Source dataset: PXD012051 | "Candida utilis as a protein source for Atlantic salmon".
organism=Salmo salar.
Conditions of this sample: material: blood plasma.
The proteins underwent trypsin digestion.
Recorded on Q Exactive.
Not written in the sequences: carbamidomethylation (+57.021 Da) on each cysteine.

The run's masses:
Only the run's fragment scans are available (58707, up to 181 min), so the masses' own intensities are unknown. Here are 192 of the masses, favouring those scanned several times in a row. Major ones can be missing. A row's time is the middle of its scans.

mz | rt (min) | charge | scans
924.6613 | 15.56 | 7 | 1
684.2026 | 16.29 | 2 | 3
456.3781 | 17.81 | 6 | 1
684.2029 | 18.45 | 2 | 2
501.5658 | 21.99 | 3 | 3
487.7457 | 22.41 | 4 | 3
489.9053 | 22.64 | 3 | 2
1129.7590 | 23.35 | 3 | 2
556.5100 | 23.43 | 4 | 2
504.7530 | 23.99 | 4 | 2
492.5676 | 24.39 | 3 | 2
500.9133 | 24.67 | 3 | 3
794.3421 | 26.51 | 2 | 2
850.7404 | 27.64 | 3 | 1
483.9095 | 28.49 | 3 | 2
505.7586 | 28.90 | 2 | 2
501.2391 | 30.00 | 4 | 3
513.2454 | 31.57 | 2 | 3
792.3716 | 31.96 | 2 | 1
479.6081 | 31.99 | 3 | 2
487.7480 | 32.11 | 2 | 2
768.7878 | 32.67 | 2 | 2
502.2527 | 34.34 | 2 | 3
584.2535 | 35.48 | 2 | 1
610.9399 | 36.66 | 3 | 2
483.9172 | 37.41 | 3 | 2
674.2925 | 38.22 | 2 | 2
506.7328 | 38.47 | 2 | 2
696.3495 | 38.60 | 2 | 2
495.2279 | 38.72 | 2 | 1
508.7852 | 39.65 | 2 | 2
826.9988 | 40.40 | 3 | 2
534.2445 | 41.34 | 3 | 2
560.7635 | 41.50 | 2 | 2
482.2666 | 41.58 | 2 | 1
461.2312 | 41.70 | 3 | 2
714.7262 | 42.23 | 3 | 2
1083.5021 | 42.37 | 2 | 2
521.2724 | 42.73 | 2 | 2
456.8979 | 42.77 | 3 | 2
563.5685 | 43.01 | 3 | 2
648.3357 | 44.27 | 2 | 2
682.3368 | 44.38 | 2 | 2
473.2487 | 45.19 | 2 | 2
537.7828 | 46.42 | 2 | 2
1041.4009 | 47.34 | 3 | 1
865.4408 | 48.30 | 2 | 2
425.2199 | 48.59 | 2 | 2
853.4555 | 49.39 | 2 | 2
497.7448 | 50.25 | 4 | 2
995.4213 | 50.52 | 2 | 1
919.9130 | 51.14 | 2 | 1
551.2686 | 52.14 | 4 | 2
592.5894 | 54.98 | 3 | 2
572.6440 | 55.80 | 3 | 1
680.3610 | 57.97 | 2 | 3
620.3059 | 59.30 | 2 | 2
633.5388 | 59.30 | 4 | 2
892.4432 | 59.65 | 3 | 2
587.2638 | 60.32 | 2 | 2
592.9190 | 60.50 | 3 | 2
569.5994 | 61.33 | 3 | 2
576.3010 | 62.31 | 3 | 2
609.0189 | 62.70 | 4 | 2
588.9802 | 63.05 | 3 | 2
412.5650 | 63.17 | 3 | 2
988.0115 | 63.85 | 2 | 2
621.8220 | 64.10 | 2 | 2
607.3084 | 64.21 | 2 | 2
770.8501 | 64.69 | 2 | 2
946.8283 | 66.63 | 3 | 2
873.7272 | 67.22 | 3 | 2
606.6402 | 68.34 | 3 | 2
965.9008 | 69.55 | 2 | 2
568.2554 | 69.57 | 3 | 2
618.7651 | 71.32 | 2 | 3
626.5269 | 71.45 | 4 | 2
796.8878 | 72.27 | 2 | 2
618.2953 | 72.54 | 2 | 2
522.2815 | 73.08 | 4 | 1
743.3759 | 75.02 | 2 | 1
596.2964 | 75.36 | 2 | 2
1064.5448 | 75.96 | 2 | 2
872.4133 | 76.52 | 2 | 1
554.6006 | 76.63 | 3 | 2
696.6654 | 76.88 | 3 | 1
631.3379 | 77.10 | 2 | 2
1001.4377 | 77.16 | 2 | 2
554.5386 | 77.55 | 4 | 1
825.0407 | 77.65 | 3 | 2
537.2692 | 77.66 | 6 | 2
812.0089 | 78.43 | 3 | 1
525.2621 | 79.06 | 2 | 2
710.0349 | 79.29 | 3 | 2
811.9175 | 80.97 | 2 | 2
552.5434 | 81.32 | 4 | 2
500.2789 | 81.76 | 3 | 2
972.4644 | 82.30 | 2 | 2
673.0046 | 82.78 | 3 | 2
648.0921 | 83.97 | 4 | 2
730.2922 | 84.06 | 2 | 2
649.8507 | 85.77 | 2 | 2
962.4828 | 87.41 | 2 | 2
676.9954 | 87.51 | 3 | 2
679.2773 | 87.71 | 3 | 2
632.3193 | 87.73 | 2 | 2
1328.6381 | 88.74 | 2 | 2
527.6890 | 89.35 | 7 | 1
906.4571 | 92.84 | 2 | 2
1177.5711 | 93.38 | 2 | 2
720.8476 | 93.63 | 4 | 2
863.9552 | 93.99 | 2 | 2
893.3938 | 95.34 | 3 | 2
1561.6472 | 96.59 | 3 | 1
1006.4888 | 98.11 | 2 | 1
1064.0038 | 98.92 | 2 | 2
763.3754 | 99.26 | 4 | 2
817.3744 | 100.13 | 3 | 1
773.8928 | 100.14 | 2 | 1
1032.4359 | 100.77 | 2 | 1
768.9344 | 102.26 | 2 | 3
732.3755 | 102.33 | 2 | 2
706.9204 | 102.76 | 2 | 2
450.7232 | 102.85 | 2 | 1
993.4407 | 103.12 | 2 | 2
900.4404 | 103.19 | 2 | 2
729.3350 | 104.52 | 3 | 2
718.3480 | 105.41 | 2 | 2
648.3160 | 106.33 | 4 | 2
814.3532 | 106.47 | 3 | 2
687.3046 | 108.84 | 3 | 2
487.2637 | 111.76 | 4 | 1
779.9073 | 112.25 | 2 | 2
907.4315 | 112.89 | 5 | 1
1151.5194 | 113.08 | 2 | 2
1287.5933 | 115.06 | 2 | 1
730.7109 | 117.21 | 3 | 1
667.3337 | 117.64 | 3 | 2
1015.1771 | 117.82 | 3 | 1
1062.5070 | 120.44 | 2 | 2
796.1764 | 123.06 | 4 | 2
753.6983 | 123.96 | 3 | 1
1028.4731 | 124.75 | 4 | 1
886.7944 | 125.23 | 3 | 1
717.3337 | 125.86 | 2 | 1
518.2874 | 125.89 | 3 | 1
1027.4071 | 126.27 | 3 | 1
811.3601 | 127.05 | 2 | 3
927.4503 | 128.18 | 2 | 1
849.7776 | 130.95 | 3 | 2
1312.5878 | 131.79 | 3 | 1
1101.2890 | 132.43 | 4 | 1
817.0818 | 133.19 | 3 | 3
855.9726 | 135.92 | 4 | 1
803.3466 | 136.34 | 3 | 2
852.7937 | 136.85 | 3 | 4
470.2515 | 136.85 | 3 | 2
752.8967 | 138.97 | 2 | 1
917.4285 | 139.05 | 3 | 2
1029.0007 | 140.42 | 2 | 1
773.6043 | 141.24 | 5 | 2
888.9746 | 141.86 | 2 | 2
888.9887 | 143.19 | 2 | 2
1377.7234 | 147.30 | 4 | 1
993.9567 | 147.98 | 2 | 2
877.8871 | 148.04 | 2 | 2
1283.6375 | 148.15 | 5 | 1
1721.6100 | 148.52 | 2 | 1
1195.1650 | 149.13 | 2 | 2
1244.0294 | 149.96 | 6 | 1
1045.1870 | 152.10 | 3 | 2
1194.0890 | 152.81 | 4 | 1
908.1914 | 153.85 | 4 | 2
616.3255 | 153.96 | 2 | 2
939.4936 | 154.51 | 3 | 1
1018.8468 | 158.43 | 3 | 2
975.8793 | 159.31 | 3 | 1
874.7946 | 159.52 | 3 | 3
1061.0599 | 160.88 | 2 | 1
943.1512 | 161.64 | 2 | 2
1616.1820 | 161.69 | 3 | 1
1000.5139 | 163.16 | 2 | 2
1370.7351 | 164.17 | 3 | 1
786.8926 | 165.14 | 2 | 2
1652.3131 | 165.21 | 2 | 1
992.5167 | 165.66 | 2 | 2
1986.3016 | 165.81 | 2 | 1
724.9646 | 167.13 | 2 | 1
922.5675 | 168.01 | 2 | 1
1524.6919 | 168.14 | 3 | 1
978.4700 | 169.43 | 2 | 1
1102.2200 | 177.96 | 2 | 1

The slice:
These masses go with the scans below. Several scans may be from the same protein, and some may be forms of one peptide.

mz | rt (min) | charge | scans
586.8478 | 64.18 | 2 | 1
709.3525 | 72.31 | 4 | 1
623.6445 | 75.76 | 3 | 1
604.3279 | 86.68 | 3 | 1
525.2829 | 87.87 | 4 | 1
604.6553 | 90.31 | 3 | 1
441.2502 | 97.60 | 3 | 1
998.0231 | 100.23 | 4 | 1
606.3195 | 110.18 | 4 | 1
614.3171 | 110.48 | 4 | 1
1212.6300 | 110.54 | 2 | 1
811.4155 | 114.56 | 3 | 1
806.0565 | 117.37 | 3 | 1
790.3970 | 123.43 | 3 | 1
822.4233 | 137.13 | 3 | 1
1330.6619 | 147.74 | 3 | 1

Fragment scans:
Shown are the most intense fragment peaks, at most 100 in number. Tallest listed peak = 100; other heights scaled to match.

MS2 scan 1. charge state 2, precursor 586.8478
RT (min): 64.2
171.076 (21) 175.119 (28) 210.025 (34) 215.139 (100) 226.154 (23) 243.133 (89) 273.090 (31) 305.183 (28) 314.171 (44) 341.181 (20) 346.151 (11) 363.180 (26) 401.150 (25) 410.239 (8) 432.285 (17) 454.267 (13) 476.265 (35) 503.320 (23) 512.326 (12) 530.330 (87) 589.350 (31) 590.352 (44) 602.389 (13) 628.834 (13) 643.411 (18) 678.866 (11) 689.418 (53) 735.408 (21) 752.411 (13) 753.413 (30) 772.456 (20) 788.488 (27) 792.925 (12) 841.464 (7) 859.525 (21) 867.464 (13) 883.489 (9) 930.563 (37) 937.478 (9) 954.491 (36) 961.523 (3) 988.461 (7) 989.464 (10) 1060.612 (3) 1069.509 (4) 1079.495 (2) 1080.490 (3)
Likeliest peptide: LEAAVSVATIAK
How sure: secure
Not ruled out: none
From: Apolipoprotein B-100 isoform X1 (apobb.1, A0A1S3M8X5)
Ion assignments: y4+ = 432.285, y5+ = 503.320, y6+ = 602.389, y7+ = 689.418, y8+ = 788.488, y9+ = 859.525, y10+ = 930.563, b2+ = 243.133, b3+ = 314.171, a2+ = 215.139
Further peaks fit a co-eluting peptide: TDSNYLIMGR (2+, m/z 585.29): y1+ = 175.119, y3+ = 363.180, y4+ = 476.265, y5+ = 589.350, y6+ = 752.411

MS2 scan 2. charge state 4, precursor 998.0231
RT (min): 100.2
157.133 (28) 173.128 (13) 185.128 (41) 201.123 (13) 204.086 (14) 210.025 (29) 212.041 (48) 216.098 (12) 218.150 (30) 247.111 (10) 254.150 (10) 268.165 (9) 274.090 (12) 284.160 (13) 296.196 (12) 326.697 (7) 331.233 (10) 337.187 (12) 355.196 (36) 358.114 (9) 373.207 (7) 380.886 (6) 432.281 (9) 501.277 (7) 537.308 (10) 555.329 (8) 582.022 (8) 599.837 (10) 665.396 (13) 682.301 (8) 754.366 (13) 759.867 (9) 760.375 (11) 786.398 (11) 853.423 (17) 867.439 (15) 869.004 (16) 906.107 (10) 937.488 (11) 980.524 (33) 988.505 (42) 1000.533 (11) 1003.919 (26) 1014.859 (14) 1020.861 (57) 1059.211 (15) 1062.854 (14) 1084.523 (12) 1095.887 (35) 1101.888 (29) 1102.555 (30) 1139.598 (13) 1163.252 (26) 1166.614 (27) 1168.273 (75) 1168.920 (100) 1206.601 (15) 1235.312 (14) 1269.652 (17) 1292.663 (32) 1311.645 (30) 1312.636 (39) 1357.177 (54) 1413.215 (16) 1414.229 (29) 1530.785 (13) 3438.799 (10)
Likeliest peptide: LATSLSLENPHIEGN[Deamidated]HDSTISLNTDRLEAAVSVATIAK
How sure: outside chance
Not ruled out: LATSLSLENPHIEGNHDSTISLN[Deamidated]TDRLEAAVSVATIAK, outside chance
From: Apolipoprotein B-100 isoform X1 (apobb.1, A0A1S3M8X5), if the peptide is right
Ion assignments under the best match: y2+ = 218.150, y3+ = 331.233, y4+ = 432.281, y25++ = 1292.663, y26++ = 1357.177, y28+++ = 988.505, y29++ = 1530.785, y29+++ = 1020.861, y31+++ = 1101.888, y35+++ = 1235.312, b2+ = 185.128, b4+ = 373.207, y2-NH3+ = 201.123, b3-H2O+ = 268.165, b4-H2O+ = 355.196, a2+ = 157.133

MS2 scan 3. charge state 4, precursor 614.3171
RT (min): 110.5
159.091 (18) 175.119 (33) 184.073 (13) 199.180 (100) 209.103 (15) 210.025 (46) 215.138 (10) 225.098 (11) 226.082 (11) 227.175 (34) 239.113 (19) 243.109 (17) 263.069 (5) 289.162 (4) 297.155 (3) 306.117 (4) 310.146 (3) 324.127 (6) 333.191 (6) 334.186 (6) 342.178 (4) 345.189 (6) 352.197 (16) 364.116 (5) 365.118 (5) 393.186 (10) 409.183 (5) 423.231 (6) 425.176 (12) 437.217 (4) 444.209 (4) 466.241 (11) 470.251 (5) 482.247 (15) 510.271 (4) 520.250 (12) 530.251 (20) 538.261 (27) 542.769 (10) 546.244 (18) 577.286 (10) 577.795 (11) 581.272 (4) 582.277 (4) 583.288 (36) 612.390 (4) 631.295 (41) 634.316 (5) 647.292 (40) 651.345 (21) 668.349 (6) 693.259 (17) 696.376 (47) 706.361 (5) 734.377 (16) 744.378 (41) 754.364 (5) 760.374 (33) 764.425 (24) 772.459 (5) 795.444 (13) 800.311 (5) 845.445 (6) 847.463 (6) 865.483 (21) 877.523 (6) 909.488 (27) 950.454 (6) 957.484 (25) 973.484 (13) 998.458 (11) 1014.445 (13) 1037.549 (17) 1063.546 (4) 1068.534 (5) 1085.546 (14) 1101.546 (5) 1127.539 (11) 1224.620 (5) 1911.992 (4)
Likeliest peptide: IILTHADLTM[Oxidation]DIQNVITHSM[Oxidation]R
How sure: secure
Not ruled out: none
From: Apolipoprotein B-100 isoform X1 (apobb.1, A0A1S3M8X5)
Ion assignments: y1+ = 175.119, y3+ = 409.183, y4+ = 546.244, y5+ = 647.292, y6+ = 760.374, y8+ = 973.484, y9+ = 1101.546, b2+ = 227.175, b7+ = 764.425, b8+ = 877.523, y3-CH4SO+ = 345.189, y4-CH4SO+ = 482.247, y6-CH4SO+ = 696.376, y7-CH4SO+ = 795.444, y8-CH4SO+ = 909.488, y9-CH4SO+ = 1037.549, y9-NH3++ = 542.769, y17-H2O++ = 998.458, b12-H2O++ = 668.349, a2+ = 199.180, internal-HAD = 324.127, internal-LTH-H2O = 334.186, internal-QNV = 342.178, internal-LTH = 352.197, internal-TM[Oxidation]D = 364.116, internal-LTHA = 423.231, internal-THAD = 425.176

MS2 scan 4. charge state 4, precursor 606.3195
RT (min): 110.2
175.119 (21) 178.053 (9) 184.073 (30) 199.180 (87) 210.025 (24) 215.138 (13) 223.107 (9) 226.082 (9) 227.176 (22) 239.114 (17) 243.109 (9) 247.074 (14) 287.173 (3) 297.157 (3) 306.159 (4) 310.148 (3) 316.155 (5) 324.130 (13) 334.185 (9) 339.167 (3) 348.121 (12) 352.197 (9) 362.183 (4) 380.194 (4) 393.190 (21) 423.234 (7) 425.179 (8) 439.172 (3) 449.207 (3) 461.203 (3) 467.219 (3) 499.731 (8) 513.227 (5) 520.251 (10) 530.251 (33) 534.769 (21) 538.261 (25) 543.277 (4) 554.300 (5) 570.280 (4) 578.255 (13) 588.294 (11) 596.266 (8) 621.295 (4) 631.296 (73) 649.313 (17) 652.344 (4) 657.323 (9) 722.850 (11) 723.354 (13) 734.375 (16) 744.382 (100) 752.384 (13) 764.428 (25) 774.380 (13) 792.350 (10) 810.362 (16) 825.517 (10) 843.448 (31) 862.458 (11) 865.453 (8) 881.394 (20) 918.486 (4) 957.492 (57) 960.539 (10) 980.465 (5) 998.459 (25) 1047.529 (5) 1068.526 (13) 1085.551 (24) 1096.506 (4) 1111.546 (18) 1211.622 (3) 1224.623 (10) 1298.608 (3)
Relative to scan 3, the neutral mass is about 31.99 Da lighter. Shared peaks include that scan's b2+, b7+ and y1+.
Likeliest peptide: IILTHADLTMDIQNVITHSMR
How sure: secure
Not ruled out: none
From: Apolipoprotein B-100 isoform X1 (apobb.1, A0A1S3M8X5)
Ion assignments: y1+ = 175.119, y2+ = 306.159, y3+ = 393.190, y4+ = 530.251, y5+ = 631.296, y5++ = 316.155, y6+ = 744.382, y7+ = 843.448, y8+ = 957.492, y9+ = 1085.551, y9++ = 543.277, y12++ = 722.850, b2+ = 227.176, b7+ = 764.428, b11+ = 1224.623, y4-NH3+ = 513.227, y9-NH3+ = 1068.526, y9-NH3++ = 534.769, b9-H2O+ = 960.539, a2+ = 199.180, precursor++ = 1211.622, internal-LT = 215.138, internal-TH = 239.114, internal-QN = 243.109, internal-MD = 247.074, internal-THA = 310.148, internal-HAD = 324.130, internal-LTH-H2O = 334.185, internal-TMD = 348.121, internal-LTH = 352.197, internal-LTHA = 423.234, internal-THAD = 425.179, internal-DLTM = 461.203, y12++ isotope = 723.354

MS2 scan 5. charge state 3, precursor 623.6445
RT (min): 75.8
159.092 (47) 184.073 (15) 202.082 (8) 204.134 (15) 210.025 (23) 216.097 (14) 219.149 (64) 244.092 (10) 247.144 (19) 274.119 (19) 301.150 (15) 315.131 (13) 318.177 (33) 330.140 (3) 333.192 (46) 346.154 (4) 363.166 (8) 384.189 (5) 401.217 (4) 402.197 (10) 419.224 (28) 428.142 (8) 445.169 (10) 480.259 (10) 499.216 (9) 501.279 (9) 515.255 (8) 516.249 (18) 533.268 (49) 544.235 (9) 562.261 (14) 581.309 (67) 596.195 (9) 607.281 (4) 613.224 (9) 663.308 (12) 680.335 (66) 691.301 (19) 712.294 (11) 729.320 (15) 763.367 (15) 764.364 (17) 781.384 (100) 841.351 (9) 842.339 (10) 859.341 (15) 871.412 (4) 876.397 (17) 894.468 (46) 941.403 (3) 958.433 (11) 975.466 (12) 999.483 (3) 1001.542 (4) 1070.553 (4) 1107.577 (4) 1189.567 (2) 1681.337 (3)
Likeliest peptide: FVSNNEANVLTFNTNGK
How sure: secure
Not ruled out: none
From: Apolipoprotein B-100 isoform X1 (apobb.1, A0A1S3M8X5)
Ion assignments: y2+ = 204.134, y3+ = 318.177, y4+ = 419.224, y5+ = 533.268, y6+ = 680.335, y7+ = 781.384, y8+ = 894.468, y10+ = 1107.577, b2+ = 247.144, b5+ = 562.261, b6+ = 691.301, y3-NH3+ = 301.150, y4-H2O+ = 401.217, y4-NH3+ = 402.197, y5-H2O+ = 515.255, y6-NH3+ = 663.308, y7-H2O+ = 763.367, y7-NH3+ = 764.364, b9-NH3+ = 958.433, a2+ = 219.149, internal-SN-H2O = 184.073, internal-SN = 202.082, internal-NT = 216.097, internal-NE = 244.092, internal-NEA = 315.131, internal-NTN = 330.140, internal-TFN = 363.166, internal-SNNE = 445.169

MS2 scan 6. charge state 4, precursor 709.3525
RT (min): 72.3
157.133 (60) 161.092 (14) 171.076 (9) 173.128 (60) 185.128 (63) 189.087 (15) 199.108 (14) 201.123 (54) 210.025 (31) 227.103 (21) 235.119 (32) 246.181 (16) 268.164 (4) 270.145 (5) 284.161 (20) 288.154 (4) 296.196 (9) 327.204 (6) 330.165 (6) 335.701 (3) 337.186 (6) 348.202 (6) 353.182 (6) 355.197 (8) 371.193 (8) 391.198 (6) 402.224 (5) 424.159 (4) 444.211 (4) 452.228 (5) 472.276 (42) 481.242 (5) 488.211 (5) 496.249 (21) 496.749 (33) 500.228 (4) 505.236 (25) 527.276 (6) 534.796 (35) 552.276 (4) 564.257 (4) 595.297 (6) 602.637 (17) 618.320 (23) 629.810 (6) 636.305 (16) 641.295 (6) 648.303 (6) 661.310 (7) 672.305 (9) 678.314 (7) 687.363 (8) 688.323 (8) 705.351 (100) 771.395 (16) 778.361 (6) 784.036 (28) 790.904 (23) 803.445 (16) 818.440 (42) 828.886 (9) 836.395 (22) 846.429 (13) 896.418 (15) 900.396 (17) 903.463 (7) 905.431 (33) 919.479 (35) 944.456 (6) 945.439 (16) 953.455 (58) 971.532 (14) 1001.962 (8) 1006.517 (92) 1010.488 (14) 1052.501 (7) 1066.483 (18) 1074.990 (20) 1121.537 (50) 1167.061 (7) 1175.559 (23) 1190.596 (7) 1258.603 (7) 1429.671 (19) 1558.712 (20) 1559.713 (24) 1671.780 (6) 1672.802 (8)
Likeliest peptide: LATSLSLENPHIEGNHDSTISLNTDR
How sure: secure
Not ruled out: none
From: Apolipoprotein B-100 isoform X1 (apobb.1, A0A1S3M8X5)
Ion assignments: y3+ = 391.198, y4+ = 505.236, y5+ = 618.320, y6+ = 705.351, y6++ = 353.182, y7+ = 818.440, y8+ = 919.479, y9+ = 1006.517, y10+ = 1121.537, y11+ = 1258.603, y11++ = 629.810, y13+ = 1429.671, y14+ = 1558.712, y15+ = 1671.780, y15++ = 836.395, y17++ = 953.455, y18++ = 1010.488, y19++ = 1074.990, b2+ = 185.128, y4-NH3+ = 488.211, y6-NH3+ = 688.323, y10-H2O++ = 552.276, y12-NH3++ = 678.314, y16-NH3++ = 896.418, y17-H2O++ = 944.456, y18-NH3++ = 1001.962, y19-NH3++ = 1066.483, b3-H2O+ = 268.164, b4-H2O+ = 355.197, a2+ = 157.133, internal-TS-CO = 161.092, internal-TS-H2O = 171.076, internal-SL-CO = 173.128, internal-TS = 189.087, internal-SL = 201.123, internal-PH = 235.119, internal-SLS-H2O = 270.145, internal-SLS = 288.154, internal-SLE = 330.165, internal-PHI = 348.202, internal-GNHD = 424.159, internal-SLEN = 444.211, y14+ isotope = 1559.713

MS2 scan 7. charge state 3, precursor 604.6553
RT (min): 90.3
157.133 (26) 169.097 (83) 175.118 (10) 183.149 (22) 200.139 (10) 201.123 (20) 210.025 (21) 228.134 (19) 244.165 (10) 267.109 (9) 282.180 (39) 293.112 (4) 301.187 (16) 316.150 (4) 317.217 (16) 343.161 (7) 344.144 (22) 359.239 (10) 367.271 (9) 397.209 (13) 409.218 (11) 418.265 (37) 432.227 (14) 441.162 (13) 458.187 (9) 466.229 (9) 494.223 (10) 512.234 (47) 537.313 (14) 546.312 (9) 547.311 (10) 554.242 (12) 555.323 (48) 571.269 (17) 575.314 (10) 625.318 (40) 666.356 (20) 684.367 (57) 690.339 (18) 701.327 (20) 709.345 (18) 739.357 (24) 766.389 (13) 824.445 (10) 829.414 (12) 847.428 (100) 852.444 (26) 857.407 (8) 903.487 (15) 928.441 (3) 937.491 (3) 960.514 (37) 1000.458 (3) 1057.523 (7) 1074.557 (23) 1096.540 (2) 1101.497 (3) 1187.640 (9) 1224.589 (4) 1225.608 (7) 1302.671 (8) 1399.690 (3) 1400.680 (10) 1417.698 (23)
Likeliest peptide: IPAIN[Deamidated]DLNLYEHTGLK
How sure: secure
Not ruled out: none
From: Apolipoprotein B-100 isoform X1 (apobb.1, A0A1S3M8X5)
Ion assignments: y3+ = 317.217, y4+ = 418.265, y5+ = 555.323, y6+ = 684.367, y7+ = 847.428, y8+ = 960.514, y9+ = 1074.557, y10+ = 1187.640, y11+ = 1302.671, y12+ = 1417.698, y12++ = 709.345, b3+ = 282.180, b6+ = 625.318, b8+ = 852.444, y4-NH3++ = 201.123, y5-H2O+ = 537.313, y6-H2O+ = 666.356, y7-H2O+ = 829.414, y9-NH3+ = 1057.523, y12-H2O+ = 1399.690, a2+ = 183.149, a8+ = 824.445, internal-PA = 169.097, internal-LN-CO = 200.139, internal-LN = 228.134, internal-EH = 267.109, internal-YE = 293.112, internal-DLN = 343.161, internal-IN[Deamidated]D = 344.144, internal-PAIN[Deamidated] = 397.209, internal-HTGL = 409.218, internal-N[Deamidated]DLN = 458.187, internal-PAIN[Deamidated]D = 512.234

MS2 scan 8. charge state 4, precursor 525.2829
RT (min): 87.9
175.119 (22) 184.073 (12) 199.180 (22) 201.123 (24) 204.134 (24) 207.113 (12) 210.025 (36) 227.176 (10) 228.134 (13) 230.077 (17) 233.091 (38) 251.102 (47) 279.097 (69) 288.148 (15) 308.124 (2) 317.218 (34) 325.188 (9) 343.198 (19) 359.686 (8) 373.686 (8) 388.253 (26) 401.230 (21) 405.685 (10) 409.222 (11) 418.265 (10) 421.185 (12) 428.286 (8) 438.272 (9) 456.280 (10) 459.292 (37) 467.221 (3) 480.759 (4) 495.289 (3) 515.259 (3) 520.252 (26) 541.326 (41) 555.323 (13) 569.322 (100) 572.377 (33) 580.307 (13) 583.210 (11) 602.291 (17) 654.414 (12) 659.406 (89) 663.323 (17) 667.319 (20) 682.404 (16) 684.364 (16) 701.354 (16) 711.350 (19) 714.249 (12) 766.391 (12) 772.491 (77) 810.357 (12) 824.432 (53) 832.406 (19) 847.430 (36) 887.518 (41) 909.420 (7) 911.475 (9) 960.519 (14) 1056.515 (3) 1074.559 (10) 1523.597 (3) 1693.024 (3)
Compared with scan 7, this peptide measures about 286.16 Da heavier. The peaks in common include scan 7's y3+, y4+, y5+, y6+, y7+, y8+ and y9+. Shifted by that mass: scan 7's b6+ to 911.475 (b8+ here).
Likeliest peptide: MRIPAINDLNLYEHTGLK
How sure: secure
Not ruled out: none
From: Apolipoprotein B-100 isoform X1 (apobb.1, A0A1S3M8X5)
Ion assignments: y3+ = 317.218, y4+ = 418.265, y5+ = 555.323, y6+ = 684.364, y7+ = 847.430, y8+ = 960.519, y8++ = 480.759, y9+ = 1074.559, b2+ = 288.148, b3+ = 401.230, b3++ = 201.123, b5+ = 569.322, b6+ = 682.404, b8+ = 911.475, b14-NH3++ = 832.406, a5+ = 541.326, a6+ = 654.414, internal-HTGL = 409.222

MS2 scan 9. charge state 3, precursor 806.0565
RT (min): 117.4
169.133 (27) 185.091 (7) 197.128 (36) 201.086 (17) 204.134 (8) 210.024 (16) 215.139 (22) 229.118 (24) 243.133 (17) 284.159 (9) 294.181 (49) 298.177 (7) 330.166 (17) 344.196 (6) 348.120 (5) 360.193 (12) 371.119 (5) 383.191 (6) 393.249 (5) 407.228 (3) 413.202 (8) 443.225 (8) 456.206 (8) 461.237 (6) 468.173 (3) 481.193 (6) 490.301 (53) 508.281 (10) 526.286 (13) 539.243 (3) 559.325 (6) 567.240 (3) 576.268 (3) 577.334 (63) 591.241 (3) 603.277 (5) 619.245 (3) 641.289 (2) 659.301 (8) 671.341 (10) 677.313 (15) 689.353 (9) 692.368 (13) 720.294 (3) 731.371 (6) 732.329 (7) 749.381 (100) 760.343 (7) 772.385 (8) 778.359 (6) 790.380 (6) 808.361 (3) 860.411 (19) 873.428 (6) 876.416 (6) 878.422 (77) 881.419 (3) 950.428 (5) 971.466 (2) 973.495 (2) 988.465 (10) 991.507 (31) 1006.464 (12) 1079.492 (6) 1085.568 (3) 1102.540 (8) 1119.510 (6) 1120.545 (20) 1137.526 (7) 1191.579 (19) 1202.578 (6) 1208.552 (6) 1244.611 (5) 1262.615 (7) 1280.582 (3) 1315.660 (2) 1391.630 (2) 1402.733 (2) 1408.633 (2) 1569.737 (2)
Likeliest peptide: IDTPVYTTDM[Oxidation]AAELEGDSPVFK at M+1
How sure: probable
Not ruled out: none
From: Apolipoprotein B-100 isoform X1 (apobb.1, A0A1S3M8X5)
Ion assignments: y2+ = 294.181, y3+ = 393.249, y3++ = 197.128, y4+ = 490.301, y5+ = 577.334, y7+ = 749.381, y8+ = 878.422, y9+ = 991.507, y10+ = 1120.545, y11+ = 1191.579, y12+ = 1262.615, b2+ = 229.118, b3+ = 330.166, b5+ = 526.286, b6+ = 689.353, b9+ = 1006.464, y5-H2O+ = 559.325, y7-H2O+ = 731.371, y8-H2O+ = 860.411, y9-H2O+ = 973.495, y10-H2O+ = 1102.540, y12-H2O+ = 1244.611, b6-H2O+ = 671.341, b7-H2O+ = 772.385, b8-H2O+ = 873.428, b9-H2O+ = 988.465, internal-SP = 185.091, internal-AE = 201.086, internal-EL-CO = 215.139, internal-EL = 243.133, internal-SPV = 284.159, internal-TPV = 298.177, internal-PVF = 344.196, internal-PVY = 360.193, internal-DTPV = 413.202, internal-TPVY = 461.237, internal-YTTD = 481.193, internal-PVYTTD = 677.313

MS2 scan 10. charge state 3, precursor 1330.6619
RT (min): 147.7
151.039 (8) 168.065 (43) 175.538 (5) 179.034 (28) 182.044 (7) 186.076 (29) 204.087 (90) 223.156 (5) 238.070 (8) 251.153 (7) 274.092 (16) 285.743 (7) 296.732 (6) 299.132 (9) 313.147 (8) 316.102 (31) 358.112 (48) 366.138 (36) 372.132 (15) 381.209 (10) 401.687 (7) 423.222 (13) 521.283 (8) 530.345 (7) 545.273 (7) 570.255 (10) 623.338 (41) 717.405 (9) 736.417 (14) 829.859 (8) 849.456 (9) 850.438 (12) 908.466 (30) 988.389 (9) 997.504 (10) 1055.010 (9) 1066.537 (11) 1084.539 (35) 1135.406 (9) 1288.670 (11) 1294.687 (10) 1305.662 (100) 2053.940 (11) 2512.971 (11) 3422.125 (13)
Likeliest peptide: HIAQATIDFSPLTSLTADVEIDMSQPSNVGDISLFEK
How sure: probable
Not ruled out: none
From: Apolipoprotein B-100 isoform X1 (apobb.1, A0A1S3M8X5)
Ion assignments: y3+ = 423.222, y5+ = 623.338, y6+ = 736.417, y8+ = 908.466, y12+ = 1305.662, b2+ = 251.153, b5+ = 521.283, b8+ = 850.438, b9+ = 997.504, b10+ = 1084.539, b12+ = 1294.687, b7-H2O+ = 717.405, b10-H2O+ = 1066.537, a2+ = 223.156, internal-PSN = 299.132, internal-SQP = 313.147

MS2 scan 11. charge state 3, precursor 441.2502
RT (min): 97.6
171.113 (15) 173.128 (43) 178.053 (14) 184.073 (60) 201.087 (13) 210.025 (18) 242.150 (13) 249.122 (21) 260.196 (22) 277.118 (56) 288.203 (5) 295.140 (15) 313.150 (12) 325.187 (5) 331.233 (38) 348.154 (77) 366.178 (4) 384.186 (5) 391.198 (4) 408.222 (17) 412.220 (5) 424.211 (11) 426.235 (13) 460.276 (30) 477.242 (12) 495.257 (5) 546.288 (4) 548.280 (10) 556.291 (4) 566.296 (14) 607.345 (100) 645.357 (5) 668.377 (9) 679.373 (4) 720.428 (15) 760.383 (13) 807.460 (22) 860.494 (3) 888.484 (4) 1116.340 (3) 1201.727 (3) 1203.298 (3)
Likeliest peptide: LGATTASIFEALK
How sure: secure
Not ruled out: none
From: Apolipoprotein B-100 isoform X1 (apobb.1, A0A1S3M8X5)
Ion assignments: y2+ = 260.196, y3+ = 331.233, y4+ = 460.276, y5+ = 607.345, y6+ = 720.428, y7+ = 807.460, b2+ = 171.113, b3+ = 242.150, y8-H2O+ = 860.494, b4-H2O+ = 325.187, b5-H2O+ = 426.235, internal-FEA = 348.154

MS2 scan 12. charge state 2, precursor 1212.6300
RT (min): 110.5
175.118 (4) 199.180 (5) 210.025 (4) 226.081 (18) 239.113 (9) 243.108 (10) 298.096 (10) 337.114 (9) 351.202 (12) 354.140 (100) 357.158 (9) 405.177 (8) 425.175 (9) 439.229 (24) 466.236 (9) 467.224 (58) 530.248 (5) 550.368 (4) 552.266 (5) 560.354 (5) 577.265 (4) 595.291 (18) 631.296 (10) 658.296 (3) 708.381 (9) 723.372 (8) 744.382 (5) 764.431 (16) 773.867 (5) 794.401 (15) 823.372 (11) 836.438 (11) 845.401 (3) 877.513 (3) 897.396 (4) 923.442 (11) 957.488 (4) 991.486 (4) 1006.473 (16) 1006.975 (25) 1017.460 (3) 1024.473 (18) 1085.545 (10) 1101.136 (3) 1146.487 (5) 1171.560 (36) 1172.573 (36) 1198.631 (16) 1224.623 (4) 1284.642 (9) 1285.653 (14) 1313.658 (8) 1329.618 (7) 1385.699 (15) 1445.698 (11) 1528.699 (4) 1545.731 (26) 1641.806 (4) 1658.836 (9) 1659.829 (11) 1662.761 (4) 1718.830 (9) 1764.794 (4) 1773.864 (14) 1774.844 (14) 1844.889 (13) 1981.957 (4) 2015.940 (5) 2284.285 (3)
Likeliest peptide: IILTHADLTMDIQNVITHSMR at M+2
How sure: secure
Not ruled out: none
From: Apolipoprotein B-100 isoform X1 (apobb.1, A0A1S3M8X5)
Ion assignments: y1+ = 175.118, y4+ = 530.248, y5+ = 631.296, y6+ = 744.382, y8+ = 957.488, y9+ = 1085.545, y10+ = 1198.631, y11+ = 1313.658, y13+ = 1545.731, y14+ = 1658.836, y15+ = 1773.864, y16+ = 1844.889, y17+ = 1981.957, y17++ = 991.486, b7+ = 764.431, b8+ = 877.513, b11+ = 1224.623, y13-NH3+ = 1528.699, y14-NH3+ = 1641.806, b5-H2O+ = 560.354, a2+ = 199.180, internal-THAD = 425.175, internal-ITHS = 439.229, y14+ isotope = 1659.829

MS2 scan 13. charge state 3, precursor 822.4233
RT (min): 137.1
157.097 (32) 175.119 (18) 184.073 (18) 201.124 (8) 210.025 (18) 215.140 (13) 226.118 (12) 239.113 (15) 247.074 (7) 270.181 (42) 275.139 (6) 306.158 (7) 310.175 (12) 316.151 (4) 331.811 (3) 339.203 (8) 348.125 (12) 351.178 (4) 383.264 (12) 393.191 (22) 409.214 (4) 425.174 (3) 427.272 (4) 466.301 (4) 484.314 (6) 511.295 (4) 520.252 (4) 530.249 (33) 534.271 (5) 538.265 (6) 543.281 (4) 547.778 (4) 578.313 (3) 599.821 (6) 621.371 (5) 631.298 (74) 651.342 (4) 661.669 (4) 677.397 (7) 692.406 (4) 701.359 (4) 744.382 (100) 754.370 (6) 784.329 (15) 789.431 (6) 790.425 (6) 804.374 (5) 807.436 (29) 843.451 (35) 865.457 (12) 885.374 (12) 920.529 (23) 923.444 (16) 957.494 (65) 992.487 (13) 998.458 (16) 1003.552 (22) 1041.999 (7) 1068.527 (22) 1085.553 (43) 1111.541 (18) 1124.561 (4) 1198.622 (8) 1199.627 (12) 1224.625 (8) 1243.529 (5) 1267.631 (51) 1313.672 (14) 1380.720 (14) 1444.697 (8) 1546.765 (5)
Compared with scan 4, this peptide measures about 43.00 Da heavier. The peaks in common include scan 4's y4+, y5+, y5++, y6+, y7+, y8+, y9+ and y9++. Shifted by that mass: scan 4's b2+ to 270.181, b7+ to 807.436, b11+ to 1267.631.
Likeliest peptide: [Carbamyl]-IILTHADLTMDIQNVITHSMR
How sure: probable
Not ruled out: none
From: Apolipoprotein B-100 isoform X1 (apobb.1, A0A1S3M8X5)
Ion assignments: y1+ = 175.119, y2+ = 306.158, y3+ = 393.191, y4+ = 530.249, y5+ = 631.298, y5++ = 316.151, y6+ = 744.382, y7+ = 843.451, y8+ = 957.494, y9+ = 1085.553, y9++ = 543.281, y10+ = 1198.622, y10++ = 599.821, y11+ = 1313.672, y12+ = 1444.697, y18++ = 1041.999, b1+ = 157.097, b2+ = 270.181, b3+ = 383.264, b4+ = 484.314, b5+ = 621.371, b6+ = 692.406, b7+ = 807.436, b8+ = 920.529, b11+ = 1267.631, b12+ = 1380.720, y9-NH3+ = 1068.527, y9-H2O++ = 534.271, b4-H2O+ = 466.301, b7-H2O+ = 789.431, b9-H2O+ = 1003.552, internal-LT = 215.140, internal-TH = 239.113, internal-MD = 247.074

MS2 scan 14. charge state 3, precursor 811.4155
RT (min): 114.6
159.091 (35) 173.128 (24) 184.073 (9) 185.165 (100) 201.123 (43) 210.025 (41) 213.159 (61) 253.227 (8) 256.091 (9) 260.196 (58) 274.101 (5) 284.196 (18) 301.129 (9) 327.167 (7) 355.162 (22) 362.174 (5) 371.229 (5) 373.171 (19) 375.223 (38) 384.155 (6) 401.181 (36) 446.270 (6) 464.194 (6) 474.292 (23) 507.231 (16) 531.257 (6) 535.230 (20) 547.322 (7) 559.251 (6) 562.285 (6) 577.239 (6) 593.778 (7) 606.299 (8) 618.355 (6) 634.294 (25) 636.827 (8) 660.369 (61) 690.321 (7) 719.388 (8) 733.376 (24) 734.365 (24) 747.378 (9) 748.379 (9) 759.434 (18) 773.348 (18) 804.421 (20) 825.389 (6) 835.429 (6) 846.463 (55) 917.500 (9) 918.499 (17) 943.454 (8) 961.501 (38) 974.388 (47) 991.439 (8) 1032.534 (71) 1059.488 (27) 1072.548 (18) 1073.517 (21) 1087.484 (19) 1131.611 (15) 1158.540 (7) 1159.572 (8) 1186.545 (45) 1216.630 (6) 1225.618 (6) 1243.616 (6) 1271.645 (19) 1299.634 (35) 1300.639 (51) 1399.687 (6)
Likeliest peptide: ATLKSSATSAIVLLDYDM[Oxidation]DASIK at M+3
How sure: outside chance
Not ruled out: none
From: Apolipoprotein B-100 isoform X1 (apobb.1, A0A1S3M8X5), if the peptide is right
Ion assignments: y2+ = 260.196, y10+ = 1186.545, y10++ = 593.778, y11+ = 1299.634, y15++ = 835.429, y20++ = 1072.548, b10+ = 918.499, y4-NH3++ = 201.123, y13-H2O++ = 747.378, precursor-H2O+++ = 804.421, y11+ isotope = 1300.639

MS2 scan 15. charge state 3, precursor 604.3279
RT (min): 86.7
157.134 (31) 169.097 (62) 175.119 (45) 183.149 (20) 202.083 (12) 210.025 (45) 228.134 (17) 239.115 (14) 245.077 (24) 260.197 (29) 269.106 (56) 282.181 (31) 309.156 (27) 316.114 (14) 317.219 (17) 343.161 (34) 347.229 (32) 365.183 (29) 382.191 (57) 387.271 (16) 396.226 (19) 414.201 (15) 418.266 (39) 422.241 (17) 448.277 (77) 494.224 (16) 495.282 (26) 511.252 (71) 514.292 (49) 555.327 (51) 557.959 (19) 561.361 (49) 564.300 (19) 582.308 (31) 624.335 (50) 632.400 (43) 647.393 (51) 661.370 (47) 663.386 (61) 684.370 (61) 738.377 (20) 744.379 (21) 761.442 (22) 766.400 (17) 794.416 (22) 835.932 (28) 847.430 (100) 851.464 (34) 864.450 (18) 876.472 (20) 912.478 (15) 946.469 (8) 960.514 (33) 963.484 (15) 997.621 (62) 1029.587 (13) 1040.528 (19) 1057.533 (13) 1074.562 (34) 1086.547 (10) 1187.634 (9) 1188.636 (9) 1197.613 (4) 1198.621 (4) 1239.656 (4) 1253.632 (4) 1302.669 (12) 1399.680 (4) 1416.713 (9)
Against scan 7, the neutral mass is about 0.98 Da lighter. The peaks in common include scan 7's y4+, y5+, y6+, y7+, y8+, y9+, y10+ and y11+. Moved by the same mass: scan 7's b6+ to 624.335, b8+ to 851.464, y12+ to 1416.713.
Likeliest peptide: IPAINDLNLYEHTGLK
How sure: secure
Not ruled out: none
From: Apolipoprotein B-100 isoform X1 (apobb.1, A0A1S3M8X5)
Ion assignments: y2+ = 260.197, y3+ = 317.219, y4+ = 418.266, y5+ = 555.327, y6+ = 684.370, y7+ = 847.430, y8+ = 960.514, y9+ = 1074.562, y10+ = 1187.634, y11+ = 1302.669, y12+ = 1416.713, b3+ = 282.181, b6+ = 624.335, b8+ = 851.464, y9-NH3+ = 1057.533, y12-NH3+ = 1399.680, a2+ = 183.149, internal-IND = 343.161, internal-PAIN = 396.226, internal-AIND = 414.201, internal-PAIND = 511.252, y10+ isotope = 1188.636

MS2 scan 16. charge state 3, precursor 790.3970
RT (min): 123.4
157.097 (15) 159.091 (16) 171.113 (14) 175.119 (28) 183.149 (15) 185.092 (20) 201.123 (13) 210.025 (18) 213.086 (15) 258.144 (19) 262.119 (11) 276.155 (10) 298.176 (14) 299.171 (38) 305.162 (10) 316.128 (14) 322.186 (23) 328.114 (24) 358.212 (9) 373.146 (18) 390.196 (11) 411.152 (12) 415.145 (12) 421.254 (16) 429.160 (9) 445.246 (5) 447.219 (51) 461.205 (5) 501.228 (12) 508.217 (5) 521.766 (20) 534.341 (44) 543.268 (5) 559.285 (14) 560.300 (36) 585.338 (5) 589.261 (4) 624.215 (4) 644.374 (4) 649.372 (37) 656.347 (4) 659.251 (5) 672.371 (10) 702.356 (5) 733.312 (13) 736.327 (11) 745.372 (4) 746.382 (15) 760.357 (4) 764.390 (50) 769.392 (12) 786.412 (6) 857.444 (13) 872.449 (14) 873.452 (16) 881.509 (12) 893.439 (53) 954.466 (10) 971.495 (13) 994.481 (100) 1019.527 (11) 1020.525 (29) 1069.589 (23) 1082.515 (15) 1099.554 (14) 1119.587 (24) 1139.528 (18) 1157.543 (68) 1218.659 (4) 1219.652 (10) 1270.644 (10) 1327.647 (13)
Likeliest peptide: SPIFNLNANAGLYTEDDLVFR
How sure: secure
Not ruled out: none
From: Apolipoprotein B-100 isoform X1 (apobb.1, A0A1S3M8X5)
Ion assignments: y1+ = 175.119, y2+ = 322.186, y3+ = 421.254, y4+ = 534.341, y5+ = 649.372, y6+ = 764.390, y7+ = 893.439, y7++ = 447.219, y8+ = 994.481, y9+ = 1157.543, y10+ = 1270.644, y11+ = 1327.647, b2+ = 185.092, b3+ = 298.176, b4+ = 445.246, b5+ = 559.285, b6+ = 672.371, b7+ = 786.412, b8+ = 857.444, b9+ = 971.495, b11+ = 1099.554, y2-NH3+ = 305.162, y6-H2O+ = 746.382, y9-H2O+ = 1139.528, b7-NH3+ = 769.392, b9-NH3+ = 954.466, b11-NH3+ = 1082.515, a2+ = 157.097, a6+ = 644.374, internal-GL = 171.113, internal-FN = 262.119, internal-LNA = 299.171, internal-PIF = 358.212, internal-PIFNL = 585.338

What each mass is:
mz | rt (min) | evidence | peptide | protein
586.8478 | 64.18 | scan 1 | LEAAVSVATIAK | apobb.1
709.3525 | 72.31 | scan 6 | LATSLSLENPHIEGNHDSTISLNTDR | apobb.1
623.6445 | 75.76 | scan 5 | FVSNNEANVLTFNTNGK | apobb.1
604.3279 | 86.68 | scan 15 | IPAINDLNLYEHTGLK | apobb.1
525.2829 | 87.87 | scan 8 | MRIPAINDLNLYEHTGLK | apobb.1
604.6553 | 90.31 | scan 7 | IPAIN[Deamidated]DLNLYEHTGLK | apobb.1
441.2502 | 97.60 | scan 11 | LGATTASIFEALK | apobb.1
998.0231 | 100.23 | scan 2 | LATSLSLENPHIEGN[Deamidated]HDSTISLNTDRLEAAVSVATIAK (only a guess) | apobb.1, if the peptide is right
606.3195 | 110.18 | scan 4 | IILTHADLTMDIQNVITHSMR | apobb.1
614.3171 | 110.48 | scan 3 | IILTHADLTM[Oxidation]DIQNVITHSM[Oxidation]R | apobb.1
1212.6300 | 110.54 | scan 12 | IILTHADLTMDIQNVITHSMR at M+2 | apobb.1
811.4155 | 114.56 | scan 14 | ATLKSSATSAIVLLDYDM[Oxidation]DASIK at M+3 (only a guess) | apobb.1, if the peptide is right
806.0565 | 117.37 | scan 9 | IDTPVYTTDM[Oxidation]AAELEGDSPVFK at M+1 | apobb.1
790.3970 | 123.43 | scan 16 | SPIFNLNANAGLYTEDDLVFR | apobb.1
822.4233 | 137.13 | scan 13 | [Carbamyl]-IILTHADLTMDIQNVITHSMR | apobb.1
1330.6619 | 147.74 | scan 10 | HIAQATIDFSPLTSLTADVEIDMSQPSNVGDISLFEK | apobb.1

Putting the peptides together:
- Scans 1, 3, 4, 5, 6, 7, 8, 9, 10, 11, 12, 13, 15 and 16: 10 peptides of Apolipoprotein B-100 isoform X1 (apobb.1, A0A1S3M8X5). These scans cover residues 2980-2997, 3034-3067, 3084-3121, 3261-3314, 3332-3353 and 3390-3410 of its 3630 residues. Scans 2 and 14 may belong here too.